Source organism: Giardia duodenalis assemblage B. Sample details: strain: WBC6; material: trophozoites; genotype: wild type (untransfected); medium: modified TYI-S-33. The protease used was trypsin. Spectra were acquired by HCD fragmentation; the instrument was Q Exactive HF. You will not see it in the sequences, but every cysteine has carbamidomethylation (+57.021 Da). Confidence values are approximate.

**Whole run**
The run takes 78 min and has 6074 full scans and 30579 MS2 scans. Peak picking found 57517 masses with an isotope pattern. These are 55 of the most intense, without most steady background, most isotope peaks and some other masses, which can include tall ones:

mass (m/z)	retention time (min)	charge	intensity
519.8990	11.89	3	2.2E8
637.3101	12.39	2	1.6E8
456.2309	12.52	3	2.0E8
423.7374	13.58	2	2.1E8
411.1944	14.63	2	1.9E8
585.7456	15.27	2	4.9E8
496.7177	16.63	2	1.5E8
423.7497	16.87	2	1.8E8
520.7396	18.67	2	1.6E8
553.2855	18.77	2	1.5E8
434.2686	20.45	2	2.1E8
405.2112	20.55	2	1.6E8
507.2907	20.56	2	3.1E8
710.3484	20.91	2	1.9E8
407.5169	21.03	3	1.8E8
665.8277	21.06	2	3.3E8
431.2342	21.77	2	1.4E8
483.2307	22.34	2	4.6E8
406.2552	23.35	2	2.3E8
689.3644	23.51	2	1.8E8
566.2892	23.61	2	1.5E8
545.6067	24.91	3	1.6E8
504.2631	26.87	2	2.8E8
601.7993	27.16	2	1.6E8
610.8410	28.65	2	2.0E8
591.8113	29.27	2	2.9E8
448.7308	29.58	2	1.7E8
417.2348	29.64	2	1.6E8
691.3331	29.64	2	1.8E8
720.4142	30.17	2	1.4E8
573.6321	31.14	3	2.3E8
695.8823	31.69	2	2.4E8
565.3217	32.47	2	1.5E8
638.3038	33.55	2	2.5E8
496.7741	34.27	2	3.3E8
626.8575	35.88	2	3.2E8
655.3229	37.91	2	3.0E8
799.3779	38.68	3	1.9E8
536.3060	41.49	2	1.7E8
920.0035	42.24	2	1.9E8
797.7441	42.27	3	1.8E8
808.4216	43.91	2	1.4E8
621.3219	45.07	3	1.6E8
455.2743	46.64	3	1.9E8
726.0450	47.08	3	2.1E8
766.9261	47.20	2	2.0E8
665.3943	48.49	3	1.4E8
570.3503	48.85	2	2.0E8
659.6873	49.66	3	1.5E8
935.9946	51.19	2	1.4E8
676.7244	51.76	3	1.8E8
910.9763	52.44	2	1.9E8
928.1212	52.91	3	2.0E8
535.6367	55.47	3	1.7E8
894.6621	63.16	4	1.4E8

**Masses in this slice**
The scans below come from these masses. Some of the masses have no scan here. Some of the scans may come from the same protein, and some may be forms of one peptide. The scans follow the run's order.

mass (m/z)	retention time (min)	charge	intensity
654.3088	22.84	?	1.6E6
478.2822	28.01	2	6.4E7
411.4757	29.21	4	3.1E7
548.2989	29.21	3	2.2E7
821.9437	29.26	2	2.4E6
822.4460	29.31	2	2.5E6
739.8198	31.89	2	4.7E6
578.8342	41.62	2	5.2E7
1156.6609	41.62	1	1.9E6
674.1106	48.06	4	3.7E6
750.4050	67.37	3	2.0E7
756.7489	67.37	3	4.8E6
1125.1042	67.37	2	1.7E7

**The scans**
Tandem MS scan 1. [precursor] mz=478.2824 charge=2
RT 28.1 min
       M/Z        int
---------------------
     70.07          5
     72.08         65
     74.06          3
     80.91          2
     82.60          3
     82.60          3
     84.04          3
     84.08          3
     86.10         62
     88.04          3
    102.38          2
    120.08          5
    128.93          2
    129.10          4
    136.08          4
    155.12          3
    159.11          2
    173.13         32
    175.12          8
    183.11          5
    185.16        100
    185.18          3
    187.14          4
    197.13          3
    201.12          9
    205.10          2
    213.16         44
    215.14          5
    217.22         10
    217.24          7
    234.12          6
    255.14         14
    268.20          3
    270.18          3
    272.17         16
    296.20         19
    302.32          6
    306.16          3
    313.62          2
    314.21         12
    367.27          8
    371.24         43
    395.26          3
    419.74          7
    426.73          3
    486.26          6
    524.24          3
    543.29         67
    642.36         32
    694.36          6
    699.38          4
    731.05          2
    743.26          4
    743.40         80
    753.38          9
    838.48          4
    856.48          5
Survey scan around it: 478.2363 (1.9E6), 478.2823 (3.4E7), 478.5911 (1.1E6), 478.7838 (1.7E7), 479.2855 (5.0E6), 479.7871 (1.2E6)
Best hit: VLTVGDVPR (0.99)
From: Uridine phosphorylase/ UPL-1 (QR46_0968, A0A132NY51)
Peak labels: a2 at 185.16, y7 at 743.40, y5 at 543.29, imm(V) at 72.08, imm(L/I) at 86.10, b2 at 213.16, y3 at 371.24, y6 at 642.36, TV-CO internal at 173.13, b3-H2O at 296.20, y2 at 272.17, y2-NH3 at 255.14, b3 at 314.21, TV internal at 201.12, y1 at 175.12, y8-H2O++ at 419.74, y4 at 486.26, y8 at 856.48, imm(P) at 70.07, TV-H2O internal at 183.11, LT internal at 215.14, LT-CO internal at 187.14, y8-H2O at 838.48, imm(T) at 74.06, b4-H2O at 395.26, VP internal at 197.13, imm(D) at 88.04

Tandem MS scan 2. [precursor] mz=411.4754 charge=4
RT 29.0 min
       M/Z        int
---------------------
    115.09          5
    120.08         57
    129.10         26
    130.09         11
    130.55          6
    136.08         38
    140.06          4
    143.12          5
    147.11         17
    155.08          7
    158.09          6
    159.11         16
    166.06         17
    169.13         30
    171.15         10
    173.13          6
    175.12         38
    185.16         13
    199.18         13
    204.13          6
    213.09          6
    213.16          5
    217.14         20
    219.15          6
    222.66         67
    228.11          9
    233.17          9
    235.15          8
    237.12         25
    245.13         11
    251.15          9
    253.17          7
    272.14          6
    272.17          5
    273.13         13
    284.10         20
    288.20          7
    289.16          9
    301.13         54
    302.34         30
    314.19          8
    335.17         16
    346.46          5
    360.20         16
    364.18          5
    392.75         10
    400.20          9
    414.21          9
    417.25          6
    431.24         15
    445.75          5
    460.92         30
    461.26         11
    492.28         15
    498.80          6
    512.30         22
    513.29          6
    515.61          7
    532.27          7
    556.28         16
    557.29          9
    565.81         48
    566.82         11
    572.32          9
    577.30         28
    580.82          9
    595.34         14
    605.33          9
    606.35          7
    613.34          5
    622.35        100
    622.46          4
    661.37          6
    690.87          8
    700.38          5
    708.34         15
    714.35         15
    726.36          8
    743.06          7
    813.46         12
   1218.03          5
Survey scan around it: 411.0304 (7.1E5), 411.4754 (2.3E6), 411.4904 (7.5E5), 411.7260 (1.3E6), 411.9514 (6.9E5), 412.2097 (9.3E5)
Best hit: VYHLFIRPGEAANR (0.99)
From: Uridine phosphorylase/ UPL-1 (QR46_0968, A0A132NY51)
Peak labels: y11++ at 622.35, imm(F) at 120.08, y10++ at 565.81, imm(Y) at 136.08, y1 at 175.12, y12+++ at 460.92, y3 at 360.20, y7 at 714.35, y9++ at 492.28, y4 at 431.24, b2-H2O at 245.13, y10-NH3++ at 557.29, b3 at 400.20, y2 at 289.16, y4-NH3 at 414.21, a2 at 235.15, b13-NH3++ at 726.36, y12++ at 690.87, b4 at 513.29, y2-NH3 at 272.14, y1-NH3 at 158.09, y11-H2O++ at 613.34

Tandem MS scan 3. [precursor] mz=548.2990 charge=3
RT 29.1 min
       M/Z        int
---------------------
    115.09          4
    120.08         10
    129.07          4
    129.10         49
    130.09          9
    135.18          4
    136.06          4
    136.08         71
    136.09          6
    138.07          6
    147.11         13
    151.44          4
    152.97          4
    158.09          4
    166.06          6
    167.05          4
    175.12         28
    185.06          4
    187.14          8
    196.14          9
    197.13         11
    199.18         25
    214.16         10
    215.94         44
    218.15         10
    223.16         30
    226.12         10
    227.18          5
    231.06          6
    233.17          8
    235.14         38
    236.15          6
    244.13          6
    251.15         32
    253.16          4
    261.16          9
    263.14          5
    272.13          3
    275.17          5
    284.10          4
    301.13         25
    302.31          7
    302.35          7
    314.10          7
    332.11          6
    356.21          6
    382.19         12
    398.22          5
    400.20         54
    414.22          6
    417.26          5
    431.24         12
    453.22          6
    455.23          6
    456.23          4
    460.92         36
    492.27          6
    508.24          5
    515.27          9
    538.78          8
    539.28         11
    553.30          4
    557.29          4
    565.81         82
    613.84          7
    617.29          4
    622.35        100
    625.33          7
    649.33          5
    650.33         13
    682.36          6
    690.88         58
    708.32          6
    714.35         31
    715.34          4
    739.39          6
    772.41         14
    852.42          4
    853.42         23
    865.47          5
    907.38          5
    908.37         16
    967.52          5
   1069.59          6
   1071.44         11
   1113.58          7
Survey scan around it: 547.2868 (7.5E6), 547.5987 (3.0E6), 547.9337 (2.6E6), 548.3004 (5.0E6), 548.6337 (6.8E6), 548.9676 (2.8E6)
Same neutral mass as scan 2, in a different charge state and at about the same time. Shared peaks include that scan's y1, y4, y7, y9++, y10++, y11++, y12++ and y12+++.
Best hit: VYHLFIRPGEAANR (0.99)
From: Uridine phosphorylase/ UPL-1 (QR46_0968, A0A132NY51)
Peak labels: y11++ at 622.35, y10++ at 565.81, imm(Y) at 136.08, y12++ at 690.88, b3 at 400.20, a2 at 235.14, y12+++ at 460.92, HL internal at 251.15, y7 at 714.35, HL-CO internal at 223.16, y1 at 175.12, YH internal at 301.13, y8-NH3 at 853.42, y13++ at 772.41, b3-H2O at 382.19, y4 at 431.24, imm(F) at 120.08, y13+++ at 515.27, LF internal at 261.16, LF-CO internal at 233.17, y11-NH3++ at 613.84, y10-NH3 at 1113.58, y9++ at 492.27, y4-NH3 at 414.22, b2 at 263.14, HLF internal at 398.22, FIR internal at 417.26, y1-NH3 at 158.09, y10-NH3++ at 557.29, y2-NH3 at 272.13

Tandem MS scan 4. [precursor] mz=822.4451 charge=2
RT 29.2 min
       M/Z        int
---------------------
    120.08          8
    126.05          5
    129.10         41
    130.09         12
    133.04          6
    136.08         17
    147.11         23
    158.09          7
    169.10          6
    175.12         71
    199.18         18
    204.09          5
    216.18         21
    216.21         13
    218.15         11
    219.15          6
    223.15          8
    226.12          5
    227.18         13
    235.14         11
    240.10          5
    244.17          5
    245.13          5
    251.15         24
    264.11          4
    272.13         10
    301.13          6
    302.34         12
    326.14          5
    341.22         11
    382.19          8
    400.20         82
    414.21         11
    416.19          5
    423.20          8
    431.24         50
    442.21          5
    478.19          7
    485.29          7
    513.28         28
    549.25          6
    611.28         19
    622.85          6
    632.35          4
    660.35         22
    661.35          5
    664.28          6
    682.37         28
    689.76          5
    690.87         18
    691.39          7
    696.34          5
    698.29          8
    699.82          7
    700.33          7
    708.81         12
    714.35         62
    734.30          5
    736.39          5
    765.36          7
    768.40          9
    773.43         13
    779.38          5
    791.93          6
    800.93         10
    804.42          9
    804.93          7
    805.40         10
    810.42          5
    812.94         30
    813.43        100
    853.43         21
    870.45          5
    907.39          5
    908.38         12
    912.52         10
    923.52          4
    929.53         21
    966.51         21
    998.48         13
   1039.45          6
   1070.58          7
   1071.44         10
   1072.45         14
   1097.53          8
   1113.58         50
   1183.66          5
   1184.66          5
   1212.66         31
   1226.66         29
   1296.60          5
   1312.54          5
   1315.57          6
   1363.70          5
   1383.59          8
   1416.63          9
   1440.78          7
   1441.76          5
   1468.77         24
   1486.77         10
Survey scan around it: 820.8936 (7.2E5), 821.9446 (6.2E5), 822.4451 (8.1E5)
Best hit: VYHLFIRPGEAANR selected as M+1 (0.99)
From: Uridine phosphorylase/ UPL-1 (QR46_0968, A0A132NY51)
Peak labels: precursor-NH3++ at 813.43, b3 at 400.20, y1 at 175.12, y7 at 714.35, y4 at 431.24, y10-NH3 at 1113.58, b10 at 1212.66, precursor-H2O++ at 812.94, y11-NH3 at 1226.66, y12-NH3++ at 682.37, b4 at 513.28, b13 at 1468.77, HL internal at 251.15, b5 at 660.35, y9-NH3 at 966.51, b7 at 929.53, y8-NH3 at 853.43, y12++ at 690.87, imm(Y) at 136.08, b6 at 773.43, a2 at 235.14, y4-NH3 at 414.21, y2-NH3 at 272.13, b7-NH3 at 912.52, b3-H2O at 382.19, HL-CO internal at 223.15, imm(F) at 120.08, y1-NH3 at 158.09, a13 at 1440.78, YH internal at 301.13, a10 at 1184.66, y7-H2O at 696.34, y8 at 870.45, y12-NH3 at 1363.70, b2-H2O at 245.13

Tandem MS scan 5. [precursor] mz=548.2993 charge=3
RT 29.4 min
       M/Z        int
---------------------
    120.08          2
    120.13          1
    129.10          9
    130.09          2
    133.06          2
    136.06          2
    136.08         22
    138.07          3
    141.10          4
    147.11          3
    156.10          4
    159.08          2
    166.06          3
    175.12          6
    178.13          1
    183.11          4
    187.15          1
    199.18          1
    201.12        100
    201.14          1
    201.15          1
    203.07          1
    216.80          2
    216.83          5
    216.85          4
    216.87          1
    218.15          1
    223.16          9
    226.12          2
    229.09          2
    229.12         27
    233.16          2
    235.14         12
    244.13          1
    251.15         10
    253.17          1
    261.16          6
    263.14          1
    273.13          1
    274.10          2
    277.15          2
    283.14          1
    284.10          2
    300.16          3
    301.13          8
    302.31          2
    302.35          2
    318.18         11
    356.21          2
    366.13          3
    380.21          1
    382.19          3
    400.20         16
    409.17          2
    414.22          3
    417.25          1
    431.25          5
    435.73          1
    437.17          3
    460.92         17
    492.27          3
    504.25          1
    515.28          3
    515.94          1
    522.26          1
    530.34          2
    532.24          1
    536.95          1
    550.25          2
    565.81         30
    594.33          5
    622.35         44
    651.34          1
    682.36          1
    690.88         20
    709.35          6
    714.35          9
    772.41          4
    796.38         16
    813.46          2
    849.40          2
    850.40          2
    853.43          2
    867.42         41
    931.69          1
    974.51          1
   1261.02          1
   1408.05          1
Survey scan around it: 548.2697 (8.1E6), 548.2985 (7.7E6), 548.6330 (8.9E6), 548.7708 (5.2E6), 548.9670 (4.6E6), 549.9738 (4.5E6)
Same precursor as scan 3 and at about the same time. Recurring here: that scan's y7, y9++, y10++, y11++, y12++, y12+++, y13++ and y13+++.
Best hit: VYHLFIRPGEAANR (0.99)
From: Uridine phosphorylase/ UPL-1 (QR46_0968, A0A132NY51)
Peak labels: y11++ at 622.35, y10++ at 565.81, imm(Y) at 136.08, y12++ at 690.88, y12+++ at 460.92, b3 at 400.20, a2 at 235.14, y7 at 714.35, y1 at 175.12, y13++ at 772.41, y9++ at 492.27, b3-H2O at 382.19, y13+++ at 515.28, y8-NH3 at 853.43, imm(F) at 120.08, LFIR internal at 530.34, y8++ at 435.73, y12-NH3++ at 682.36, b2 at 263.14

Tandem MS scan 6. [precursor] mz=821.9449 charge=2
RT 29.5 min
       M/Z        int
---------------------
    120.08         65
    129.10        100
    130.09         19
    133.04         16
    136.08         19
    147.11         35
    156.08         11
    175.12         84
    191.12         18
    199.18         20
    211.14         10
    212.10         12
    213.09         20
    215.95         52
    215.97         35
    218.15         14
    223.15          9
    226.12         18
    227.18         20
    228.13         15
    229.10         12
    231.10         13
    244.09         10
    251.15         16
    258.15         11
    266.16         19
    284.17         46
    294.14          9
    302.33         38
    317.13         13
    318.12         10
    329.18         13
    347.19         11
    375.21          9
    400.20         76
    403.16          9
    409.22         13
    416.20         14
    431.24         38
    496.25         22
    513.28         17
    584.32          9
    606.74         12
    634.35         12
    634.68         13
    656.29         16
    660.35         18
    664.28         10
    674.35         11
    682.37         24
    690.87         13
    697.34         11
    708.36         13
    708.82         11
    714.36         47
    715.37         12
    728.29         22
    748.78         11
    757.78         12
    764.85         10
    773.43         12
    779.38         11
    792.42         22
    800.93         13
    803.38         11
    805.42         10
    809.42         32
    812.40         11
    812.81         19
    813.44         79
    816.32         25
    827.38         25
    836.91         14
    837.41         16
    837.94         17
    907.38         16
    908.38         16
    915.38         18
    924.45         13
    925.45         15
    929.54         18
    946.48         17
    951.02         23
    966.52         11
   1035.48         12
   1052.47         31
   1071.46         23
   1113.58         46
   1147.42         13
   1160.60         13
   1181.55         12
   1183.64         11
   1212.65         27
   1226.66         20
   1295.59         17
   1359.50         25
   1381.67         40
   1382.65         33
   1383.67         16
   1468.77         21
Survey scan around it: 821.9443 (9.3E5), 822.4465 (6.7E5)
Same neutral mass as scan 3, at another charge and at about the same time. The peaks in common include scan 3's b3, y1, y4, y7 and y12++.
Best hit: VYHLFIRPGEAANR (0.99)
From: Uridine phosphorylase/ UPL-1 (QR46_0968, A0A132NY51)
Peak labels: y1 at 175.12, precursor-NH3++ at 813.44, b3 at 400.20, imm(F) at 120.08, y7 at 714.36, y10-NH3 at 1113.58, y4 at 431.24, b10 at 1212.65, y12-NH3++ at 682.37, b13 at 1468.77, y11-NH3 at 1226.66, imm(Y) at 136.08, b5 at 660.35, b7 at 929.54, b4 at 513.28, y12++ at 690.87, b6 at 773.43, y9-NH3 at 966.52, y7-NH3 at 697.34

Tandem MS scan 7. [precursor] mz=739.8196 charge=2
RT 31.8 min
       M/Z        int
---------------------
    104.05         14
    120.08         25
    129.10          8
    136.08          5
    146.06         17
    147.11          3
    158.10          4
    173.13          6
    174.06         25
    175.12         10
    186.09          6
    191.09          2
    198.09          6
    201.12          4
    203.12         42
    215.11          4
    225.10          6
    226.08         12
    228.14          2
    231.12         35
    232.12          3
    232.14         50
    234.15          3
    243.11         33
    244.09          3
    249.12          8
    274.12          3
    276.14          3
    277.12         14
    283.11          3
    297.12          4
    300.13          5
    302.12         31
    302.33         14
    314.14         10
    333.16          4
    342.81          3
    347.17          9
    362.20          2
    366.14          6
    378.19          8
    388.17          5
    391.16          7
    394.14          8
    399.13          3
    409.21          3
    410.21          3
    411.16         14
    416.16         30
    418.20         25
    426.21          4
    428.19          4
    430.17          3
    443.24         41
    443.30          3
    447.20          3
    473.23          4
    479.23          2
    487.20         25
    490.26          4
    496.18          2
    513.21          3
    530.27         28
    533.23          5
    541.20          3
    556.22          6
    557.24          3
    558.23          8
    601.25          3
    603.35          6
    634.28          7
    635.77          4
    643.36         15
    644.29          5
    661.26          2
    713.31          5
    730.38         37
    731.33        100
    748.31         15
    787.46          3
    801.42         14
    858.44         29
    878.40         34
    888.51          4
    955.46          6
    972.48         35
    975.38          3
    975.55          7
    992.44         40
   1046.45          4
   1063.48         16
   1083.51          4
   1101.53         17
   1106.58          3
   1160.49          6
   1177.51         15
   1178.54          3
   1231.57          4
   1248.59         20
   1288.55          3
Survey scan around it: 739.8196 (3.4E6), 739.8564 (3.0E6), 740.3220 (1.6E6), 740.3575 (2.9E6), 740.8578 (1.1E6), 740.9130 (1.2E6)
Best hit: [+42.0106]-MQNANFPTDADGR (0.99)
From: Uridine phosphorylase/ UPL-1 (QR46_0968, A0A132NY51)
Peak labels: y7 at 731.33, y2 at 232.14, y9 at 992.44, y8 at 878.40, QN internal at 243.11, b2 at 302.12, b3 at 416.16, b1 at 174.06, imm(F) at 120.08, y4 at 418.20, b4 at 487.20, a1 at 146.06, y10 at 1063.48, y11 at 1177.51, b6 at 748.31, imm(M) at 104.05, y1 at 175.12, QNA internal at 314.14, y3 at 347.17, y6 at 634.28, y11-NH3 at 1160.49, NA internal at 186.09, y5 at 533.23, NAN internal at 300.13, y12-H2O++ at 644.29, a3 at 388.17, y2-NH3 at 215.11, y10-NH3 at 1046.45, QNAN internal at 428.19, NANF internal at 447.20, ADG internal at 244.09, b3-NH3 at 399.13, y12-NH3 at 1288.55, a2 at 274.12
Another precursor seems to contribute: MVFENGASLSPGGGR/2 at m/z 739.85, with b2 at 231.12, b3 at 378.19, y5 at 443.24, y6 at 530.27, y8 at 730.38, y9 at 801.42, y10 at 858.44, y11 at 972.48, y12 at 1101.53, y13 at 1248.59

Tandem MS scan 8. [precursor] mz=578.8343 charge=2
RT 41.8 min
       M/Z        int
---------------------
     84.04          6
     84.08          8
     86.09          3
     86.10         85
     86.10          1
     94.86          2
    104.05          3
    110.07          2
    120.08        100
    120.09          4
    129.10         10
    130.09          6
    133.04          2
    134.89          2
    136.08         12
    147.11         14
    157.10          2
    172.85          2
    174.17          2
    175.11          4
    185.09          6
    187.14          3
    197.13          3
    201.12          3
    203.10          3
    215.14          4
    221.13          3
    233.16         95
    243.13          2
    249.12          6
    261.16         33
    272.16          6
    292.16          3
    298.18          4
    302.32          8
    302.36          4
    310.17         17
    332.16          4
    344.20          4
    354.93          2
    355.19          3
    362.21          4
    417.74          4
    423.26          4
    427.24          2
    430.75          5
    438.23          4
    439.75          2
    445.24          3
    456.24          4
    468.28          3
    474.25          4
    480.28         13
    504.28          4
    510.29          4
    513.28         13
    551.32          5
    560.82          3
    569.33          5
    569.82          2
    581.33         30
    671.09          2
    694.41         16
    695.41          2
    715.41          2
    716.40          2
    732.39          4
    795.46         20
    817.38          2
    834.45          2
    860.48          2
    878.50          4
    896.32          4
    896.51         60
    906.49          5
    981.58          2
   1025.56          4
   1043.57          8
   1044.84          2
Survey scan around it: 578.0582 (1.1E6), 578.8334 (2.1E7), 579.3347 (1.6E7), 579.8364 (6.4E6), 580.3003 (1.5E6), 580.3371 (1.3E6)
Best hit: LFTTITGLYK (0.99)
From: Uridine phosphorylase/ UPL-1 (QR46_0968, A0A132NY51)
Peak labels: imm(F) at 120.08, a2 at 233.16, imm(L/I) at 86.10, y8 at 896.51, b2 at 261.16, y5 at 581.33, y7 at 795.46, y2 at 310.17, y6 at 694.41, y1 at 147.11, y4 at 480.28, y9-H2O++ at 513.28, imm(Y) at 136.08, y1-H2O at 129.10, y9 at 1043.57, imm(K-NH3) at 84.08, FT internal at 249.12, ITG internal at 272.16, TT-H2O internal at 185.09, y1-NH3 at 130.09, b3 at 362.21, TI internal at 215.14, TT-CO internal at 175.11, y9-H2O at 1025.56, b3-H2O at 344.20, y3 at 423.26, y8-H2O at 878.50, FT-CO internal at 221.13, y2-H2O at 292.16, TI-CO internal at 187.14, b4-H2O at 445.24, TI-H2O internal at 197.13, TT internal at 203.10, y8-H2O++ at 439.75, precursor-H2O++ at 569.82, b7-H2O at 716.40

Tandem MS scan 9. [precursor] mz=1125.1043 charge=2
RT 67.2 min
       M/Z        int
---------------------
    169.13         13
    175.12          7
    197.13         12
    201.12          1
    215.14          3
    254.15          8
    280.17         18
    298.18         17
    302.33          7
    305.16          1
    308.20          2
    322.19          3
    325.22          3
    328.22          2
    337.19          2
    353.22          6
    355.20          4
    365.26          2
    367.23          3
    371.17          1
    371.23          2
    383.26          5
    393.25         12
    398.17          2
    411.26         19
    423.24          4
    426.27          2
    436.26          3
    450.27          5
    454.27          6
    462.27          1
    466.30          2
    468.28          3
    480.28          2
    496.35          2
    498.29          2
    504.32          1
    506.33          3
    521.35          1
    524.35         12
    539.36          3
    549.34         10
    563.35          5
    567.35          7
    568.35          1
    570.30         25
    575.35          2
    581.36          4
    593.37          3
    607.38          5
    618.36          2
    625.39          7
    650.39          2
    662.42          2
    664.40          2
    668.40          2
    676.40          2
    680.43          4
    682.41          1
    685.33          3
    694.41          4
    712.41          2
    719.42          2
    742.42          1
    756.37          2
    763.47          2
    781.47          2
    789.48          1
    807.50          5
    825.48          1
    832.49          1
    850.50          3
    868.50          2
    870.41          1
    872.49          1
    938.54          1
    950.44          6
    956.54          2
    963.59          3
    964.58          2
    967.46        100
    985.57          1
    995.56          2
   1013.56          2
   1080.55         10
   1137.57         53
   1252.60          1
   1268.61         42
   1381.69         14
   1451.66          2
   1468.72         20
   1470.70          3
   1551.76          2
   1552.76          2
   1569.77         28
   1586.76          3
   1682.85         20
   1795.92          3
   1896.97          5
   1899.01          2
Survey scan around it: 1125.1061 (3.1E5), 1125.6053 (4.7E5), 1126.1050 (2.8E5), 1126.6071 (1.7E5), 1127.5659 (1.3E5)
Best hit: GVPVTIITSLMGIPNADFTFR (0.99)
From: Uridine phosphorylase/ UPL-1 (QR46_0968, A0A132NY51)
Peak labels: y8 at 967.46, y10 at 1137.57, y11 at 1268.61, y14 at 1569.77, y4 at 570.30, y15 at 1682.85, y13 at 1468.72, PVTI internal at 411.26, PVT-H2O internal at 280.17, PVT internal at 298.18, y12 at 1381.69, VP-CO internal at 169.13, PVTII internal at 524.35, VP internal at 197.13, b6-H2O at 549.34, y9 at 1080.55, b3 at 254.15, y1 at 175.12, PVTIIT internal at 625.39, b6 at 567.35, b4 at 353.22, y8-NH3 at 950.44, b5 at 454.27, y17 at 1896.97, y3 at 423.24, b7 at 680.43, y16 at 1795.92, b5-H2O at 436.26, TI internal at 215.14, b10-H2O at 963.59, b9-H2O at 850.50, a4 at 325.22, y5 at 685.33, a6 at 539.36, y2 at 322.19, b7-H2O at 662.42, TII internal at 328.22, b8-H2O at 763.47, PNAD internal at 398.17, a5 at 426.27, y14-NH3 at 1552.76, y6 at 756.37, y14-H2O at 1551.76, VT internal at 201.12, y2-NH3 at 305.16, y7 at 870.41

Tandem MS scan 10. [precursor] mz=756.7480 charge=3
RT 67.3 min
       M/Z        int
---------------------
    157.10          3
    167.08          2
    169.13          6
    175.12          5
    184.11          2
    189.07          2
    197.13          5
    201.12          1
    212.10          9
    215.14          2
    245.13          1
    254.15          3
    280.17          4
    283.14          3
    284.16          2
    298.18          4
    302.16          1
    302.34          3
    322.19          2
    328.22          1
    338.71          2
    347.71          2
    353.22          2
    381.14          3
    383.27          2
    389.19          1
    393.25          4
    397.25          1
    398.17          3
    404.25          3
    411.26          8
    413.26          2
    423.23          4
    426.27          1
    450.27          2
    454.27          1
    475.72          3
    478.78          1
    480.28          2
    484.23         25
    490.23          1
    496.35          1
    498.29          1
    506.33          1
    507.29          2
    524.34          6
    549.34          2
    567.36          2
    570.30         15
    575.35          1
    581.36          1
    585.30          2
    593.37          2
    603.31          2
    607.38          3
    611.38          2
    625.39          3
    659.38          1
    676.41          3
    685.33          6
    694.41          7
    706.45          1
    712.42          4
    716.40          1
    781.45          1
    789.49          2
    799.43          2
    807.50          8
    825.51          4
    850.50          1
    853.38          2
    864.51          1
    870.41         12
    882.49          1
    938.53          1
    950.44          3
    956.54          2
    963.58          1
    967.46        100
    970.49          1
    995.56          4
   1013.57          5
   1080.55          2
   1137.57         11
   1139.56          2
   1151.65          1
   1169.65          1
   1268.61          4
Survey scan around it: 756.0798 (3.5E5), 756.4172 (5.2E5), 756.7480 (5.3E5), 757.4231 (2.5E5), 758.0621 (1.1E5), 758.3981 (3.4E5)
Best hit: GVPVTIITSLM[+15.9949]GIPNADFTFR selected as M+3 (0.90)
From: Uridine phosphorylase/ UPL-1 (QR46_0968, A0A132NY51)
Peak labels: y8 at 967.46, y8++ at 484.23, y4 at 570.30, y7 at 870.41, y10 at 1137.57, PN internal at 212.10, PVTI internal at 411.26, y5 at 685.33, PVTII internal at 524.34, VP-CO internal at 169.13, VP internal at 197.13, y1 at 175.12, PVT internal at 298.18, PVT-H2O internal at 280.17, y3 at 423.23, y8-NH3 at 950.44, b2 at 157.10, y8-NH3++ at 475.72, PVTIIT internal at 625.39, PNAD internal at 398.17, PNA internal at 283.14, b3 at 254.15, TI internal at 215.14, b6-H2O at 549.34, PN-CO internal at 184.11, y7-NH3 at 853.38, y9 at 1080.55, y2 at 322.19, b4 at 353.22, b9-H2O at 850.50, b5 at 454.27, b10-H2O at 963.58, VT internal at 201.12, TII internal at 328.22, a5 at 426.27, VPVT internal at 397.25

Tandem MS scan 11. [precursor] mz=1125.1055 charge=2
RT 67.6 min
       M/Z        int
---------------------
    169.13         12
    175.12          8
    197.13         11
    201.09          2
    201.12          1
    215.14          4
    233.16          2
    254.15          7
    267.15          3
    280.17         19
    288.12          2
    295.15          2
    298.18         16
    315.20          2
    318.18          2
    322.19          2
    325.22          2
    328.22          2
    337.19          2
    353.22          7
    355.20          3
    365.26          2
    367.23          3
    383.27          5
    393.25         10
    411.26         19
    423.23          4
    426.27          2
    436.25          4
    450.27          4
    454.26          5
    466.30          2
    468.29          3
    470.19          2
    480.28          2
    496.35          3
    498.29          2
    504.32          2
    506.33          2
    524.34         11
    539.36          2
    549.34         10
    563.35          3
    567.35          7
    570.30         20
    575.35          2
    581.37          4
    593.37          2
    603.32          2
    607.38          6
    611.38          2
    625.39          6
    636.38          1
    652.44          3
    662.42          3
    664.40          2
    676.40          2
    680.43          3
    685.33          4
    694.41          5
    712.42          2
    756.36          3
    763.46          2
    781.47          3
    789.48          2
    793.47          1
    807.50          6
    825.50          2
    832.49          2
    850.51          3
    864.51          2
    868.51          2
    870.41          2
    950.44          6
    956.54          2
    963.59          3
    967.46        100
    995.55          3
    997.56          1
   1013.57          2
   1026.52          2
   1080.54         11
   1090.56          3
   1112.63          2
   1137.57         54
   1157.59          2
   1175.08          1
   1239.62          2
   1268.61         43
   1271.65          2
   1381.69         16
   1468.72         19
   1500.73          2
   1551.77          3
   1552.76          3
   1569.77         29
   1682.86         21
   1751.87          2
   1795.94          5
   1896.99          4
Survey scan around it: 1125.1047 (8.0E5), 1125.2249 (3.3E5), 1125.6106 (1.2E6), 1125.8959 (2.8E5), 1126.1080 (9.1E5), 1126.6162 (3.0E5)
Same precursor as scan 9 and at about the same time. Recurring here: scan 9's y10, y11, y12, y13, y14, y15, y16 and y17.
Best hit: GVPVTIITSLMGIPNADFTFR (0.99)
From: Uridine phosphorylase/ UPL-1 (QR46_0968, A0A132NY51)
Peak labels: y8 at 967.46, y10 at 1137.57, y11 at 1268.61, y14 at 1569.77, y15 at 1682.86, y4 at 570.30, y13 at 1468.72, PVT-H2O internal at 280.17, PVTI internal at 411.26, y12 at 1381.69, PVT internal at 298.18, VP-CO internal at 169.13, y9 at 1080.54, VP internal at 197.13, PVTII internal at 524.34, b6-H2O at 549.34, y1 at 175.12, b6 at 567.35, b3 at 254.15, b4 at 353.22, y8-NH3 at 950.44, PVTIIT internal at 625.39, b5 at 454.26, y16 at 1795.94, y17 at 1896.99, y3 at 423.23, y5 at 685.33, b5-H2O at 436.25, TI internal at 215.14, b7 at 680.43, b10-H2O at 963.59, b9-H2O at 850.51, y14-H2O iso1 at 1552.76, y6 at 756.36, b7-H2O at 662.42, a7 at 652.44, y14-H2O at 1551.77, a5 at 426.27, y2 at 322.19, a6 at 539.36, TII internal at 328.22, b8-H2O at 763.46, a4 at 325.22, b11 at 1112.63, b9 at 868.51, y7 at 870.41, VT internal at 201.12

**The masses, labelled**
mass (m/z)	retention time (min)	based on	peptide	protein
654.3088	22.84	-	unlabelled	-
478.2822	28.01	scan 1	VLTVGDVPR	Uridine phosphorylase/ UPL-1 (A0A132NY51)
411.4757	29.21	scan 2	VYHLFIRPGEAANR	Uridine phosphorylase/ UPL-1 (A0A132NY51)
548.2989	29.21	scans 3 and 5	VYHLFIRPGEAANR	Uridine phosphorylase/ UPL-1 (A0A132NY51)
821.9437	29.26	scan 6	VYHLFIRPGEAANR	Uridine phosphorylase/ UPL-1 (A0A132NY51)
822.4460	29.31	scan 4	VYHLFIRPGEAANR selected as M+1	Uridine phosphorylase/ UPL-1 (A0A132NY51)
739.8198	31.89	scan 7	[+42.0106]-MQNANFPTDADGR	Uridine phosphorylase/ UPL-1 (A0A132NY51)
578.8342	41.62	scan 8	LFTTITGLYK	Uridine phosphorylase/ UPL-1 (A0A132NY51)
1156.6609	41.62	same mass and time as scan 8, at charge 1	LFTTITGLYK	Uridine phosphorylase/ UPL-1 (A0A132NY51)
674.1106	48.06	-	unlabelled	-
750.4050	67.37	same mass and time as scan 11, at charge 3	GVPVTIITSLMGIPNADFTFR	Uridine phosphorylase/ UPL-1 (A0A132NY51)
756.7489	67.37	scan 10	GVPVTIITSLM[+15.9949]GIPNADFTFR selected as M+3	Uridine phosphorylase/ UPL-1 (A0A132NY51)
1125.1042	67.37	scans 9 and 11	GVPVTIITSLMGIPNADFTFR	Uridine phosphorylase/ UPL-1 (A0A132NY51)

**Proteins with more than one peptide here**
- Scans 1, 2, 3, 4, 5, 6, 7, 8, 9, 10 and 11: 5 peptides of Uridine phosphorylase/ UPL-1 (QR46_0968, A0A132NY51). These scans cover residues 9-44 and 65-95 of its 318 residues.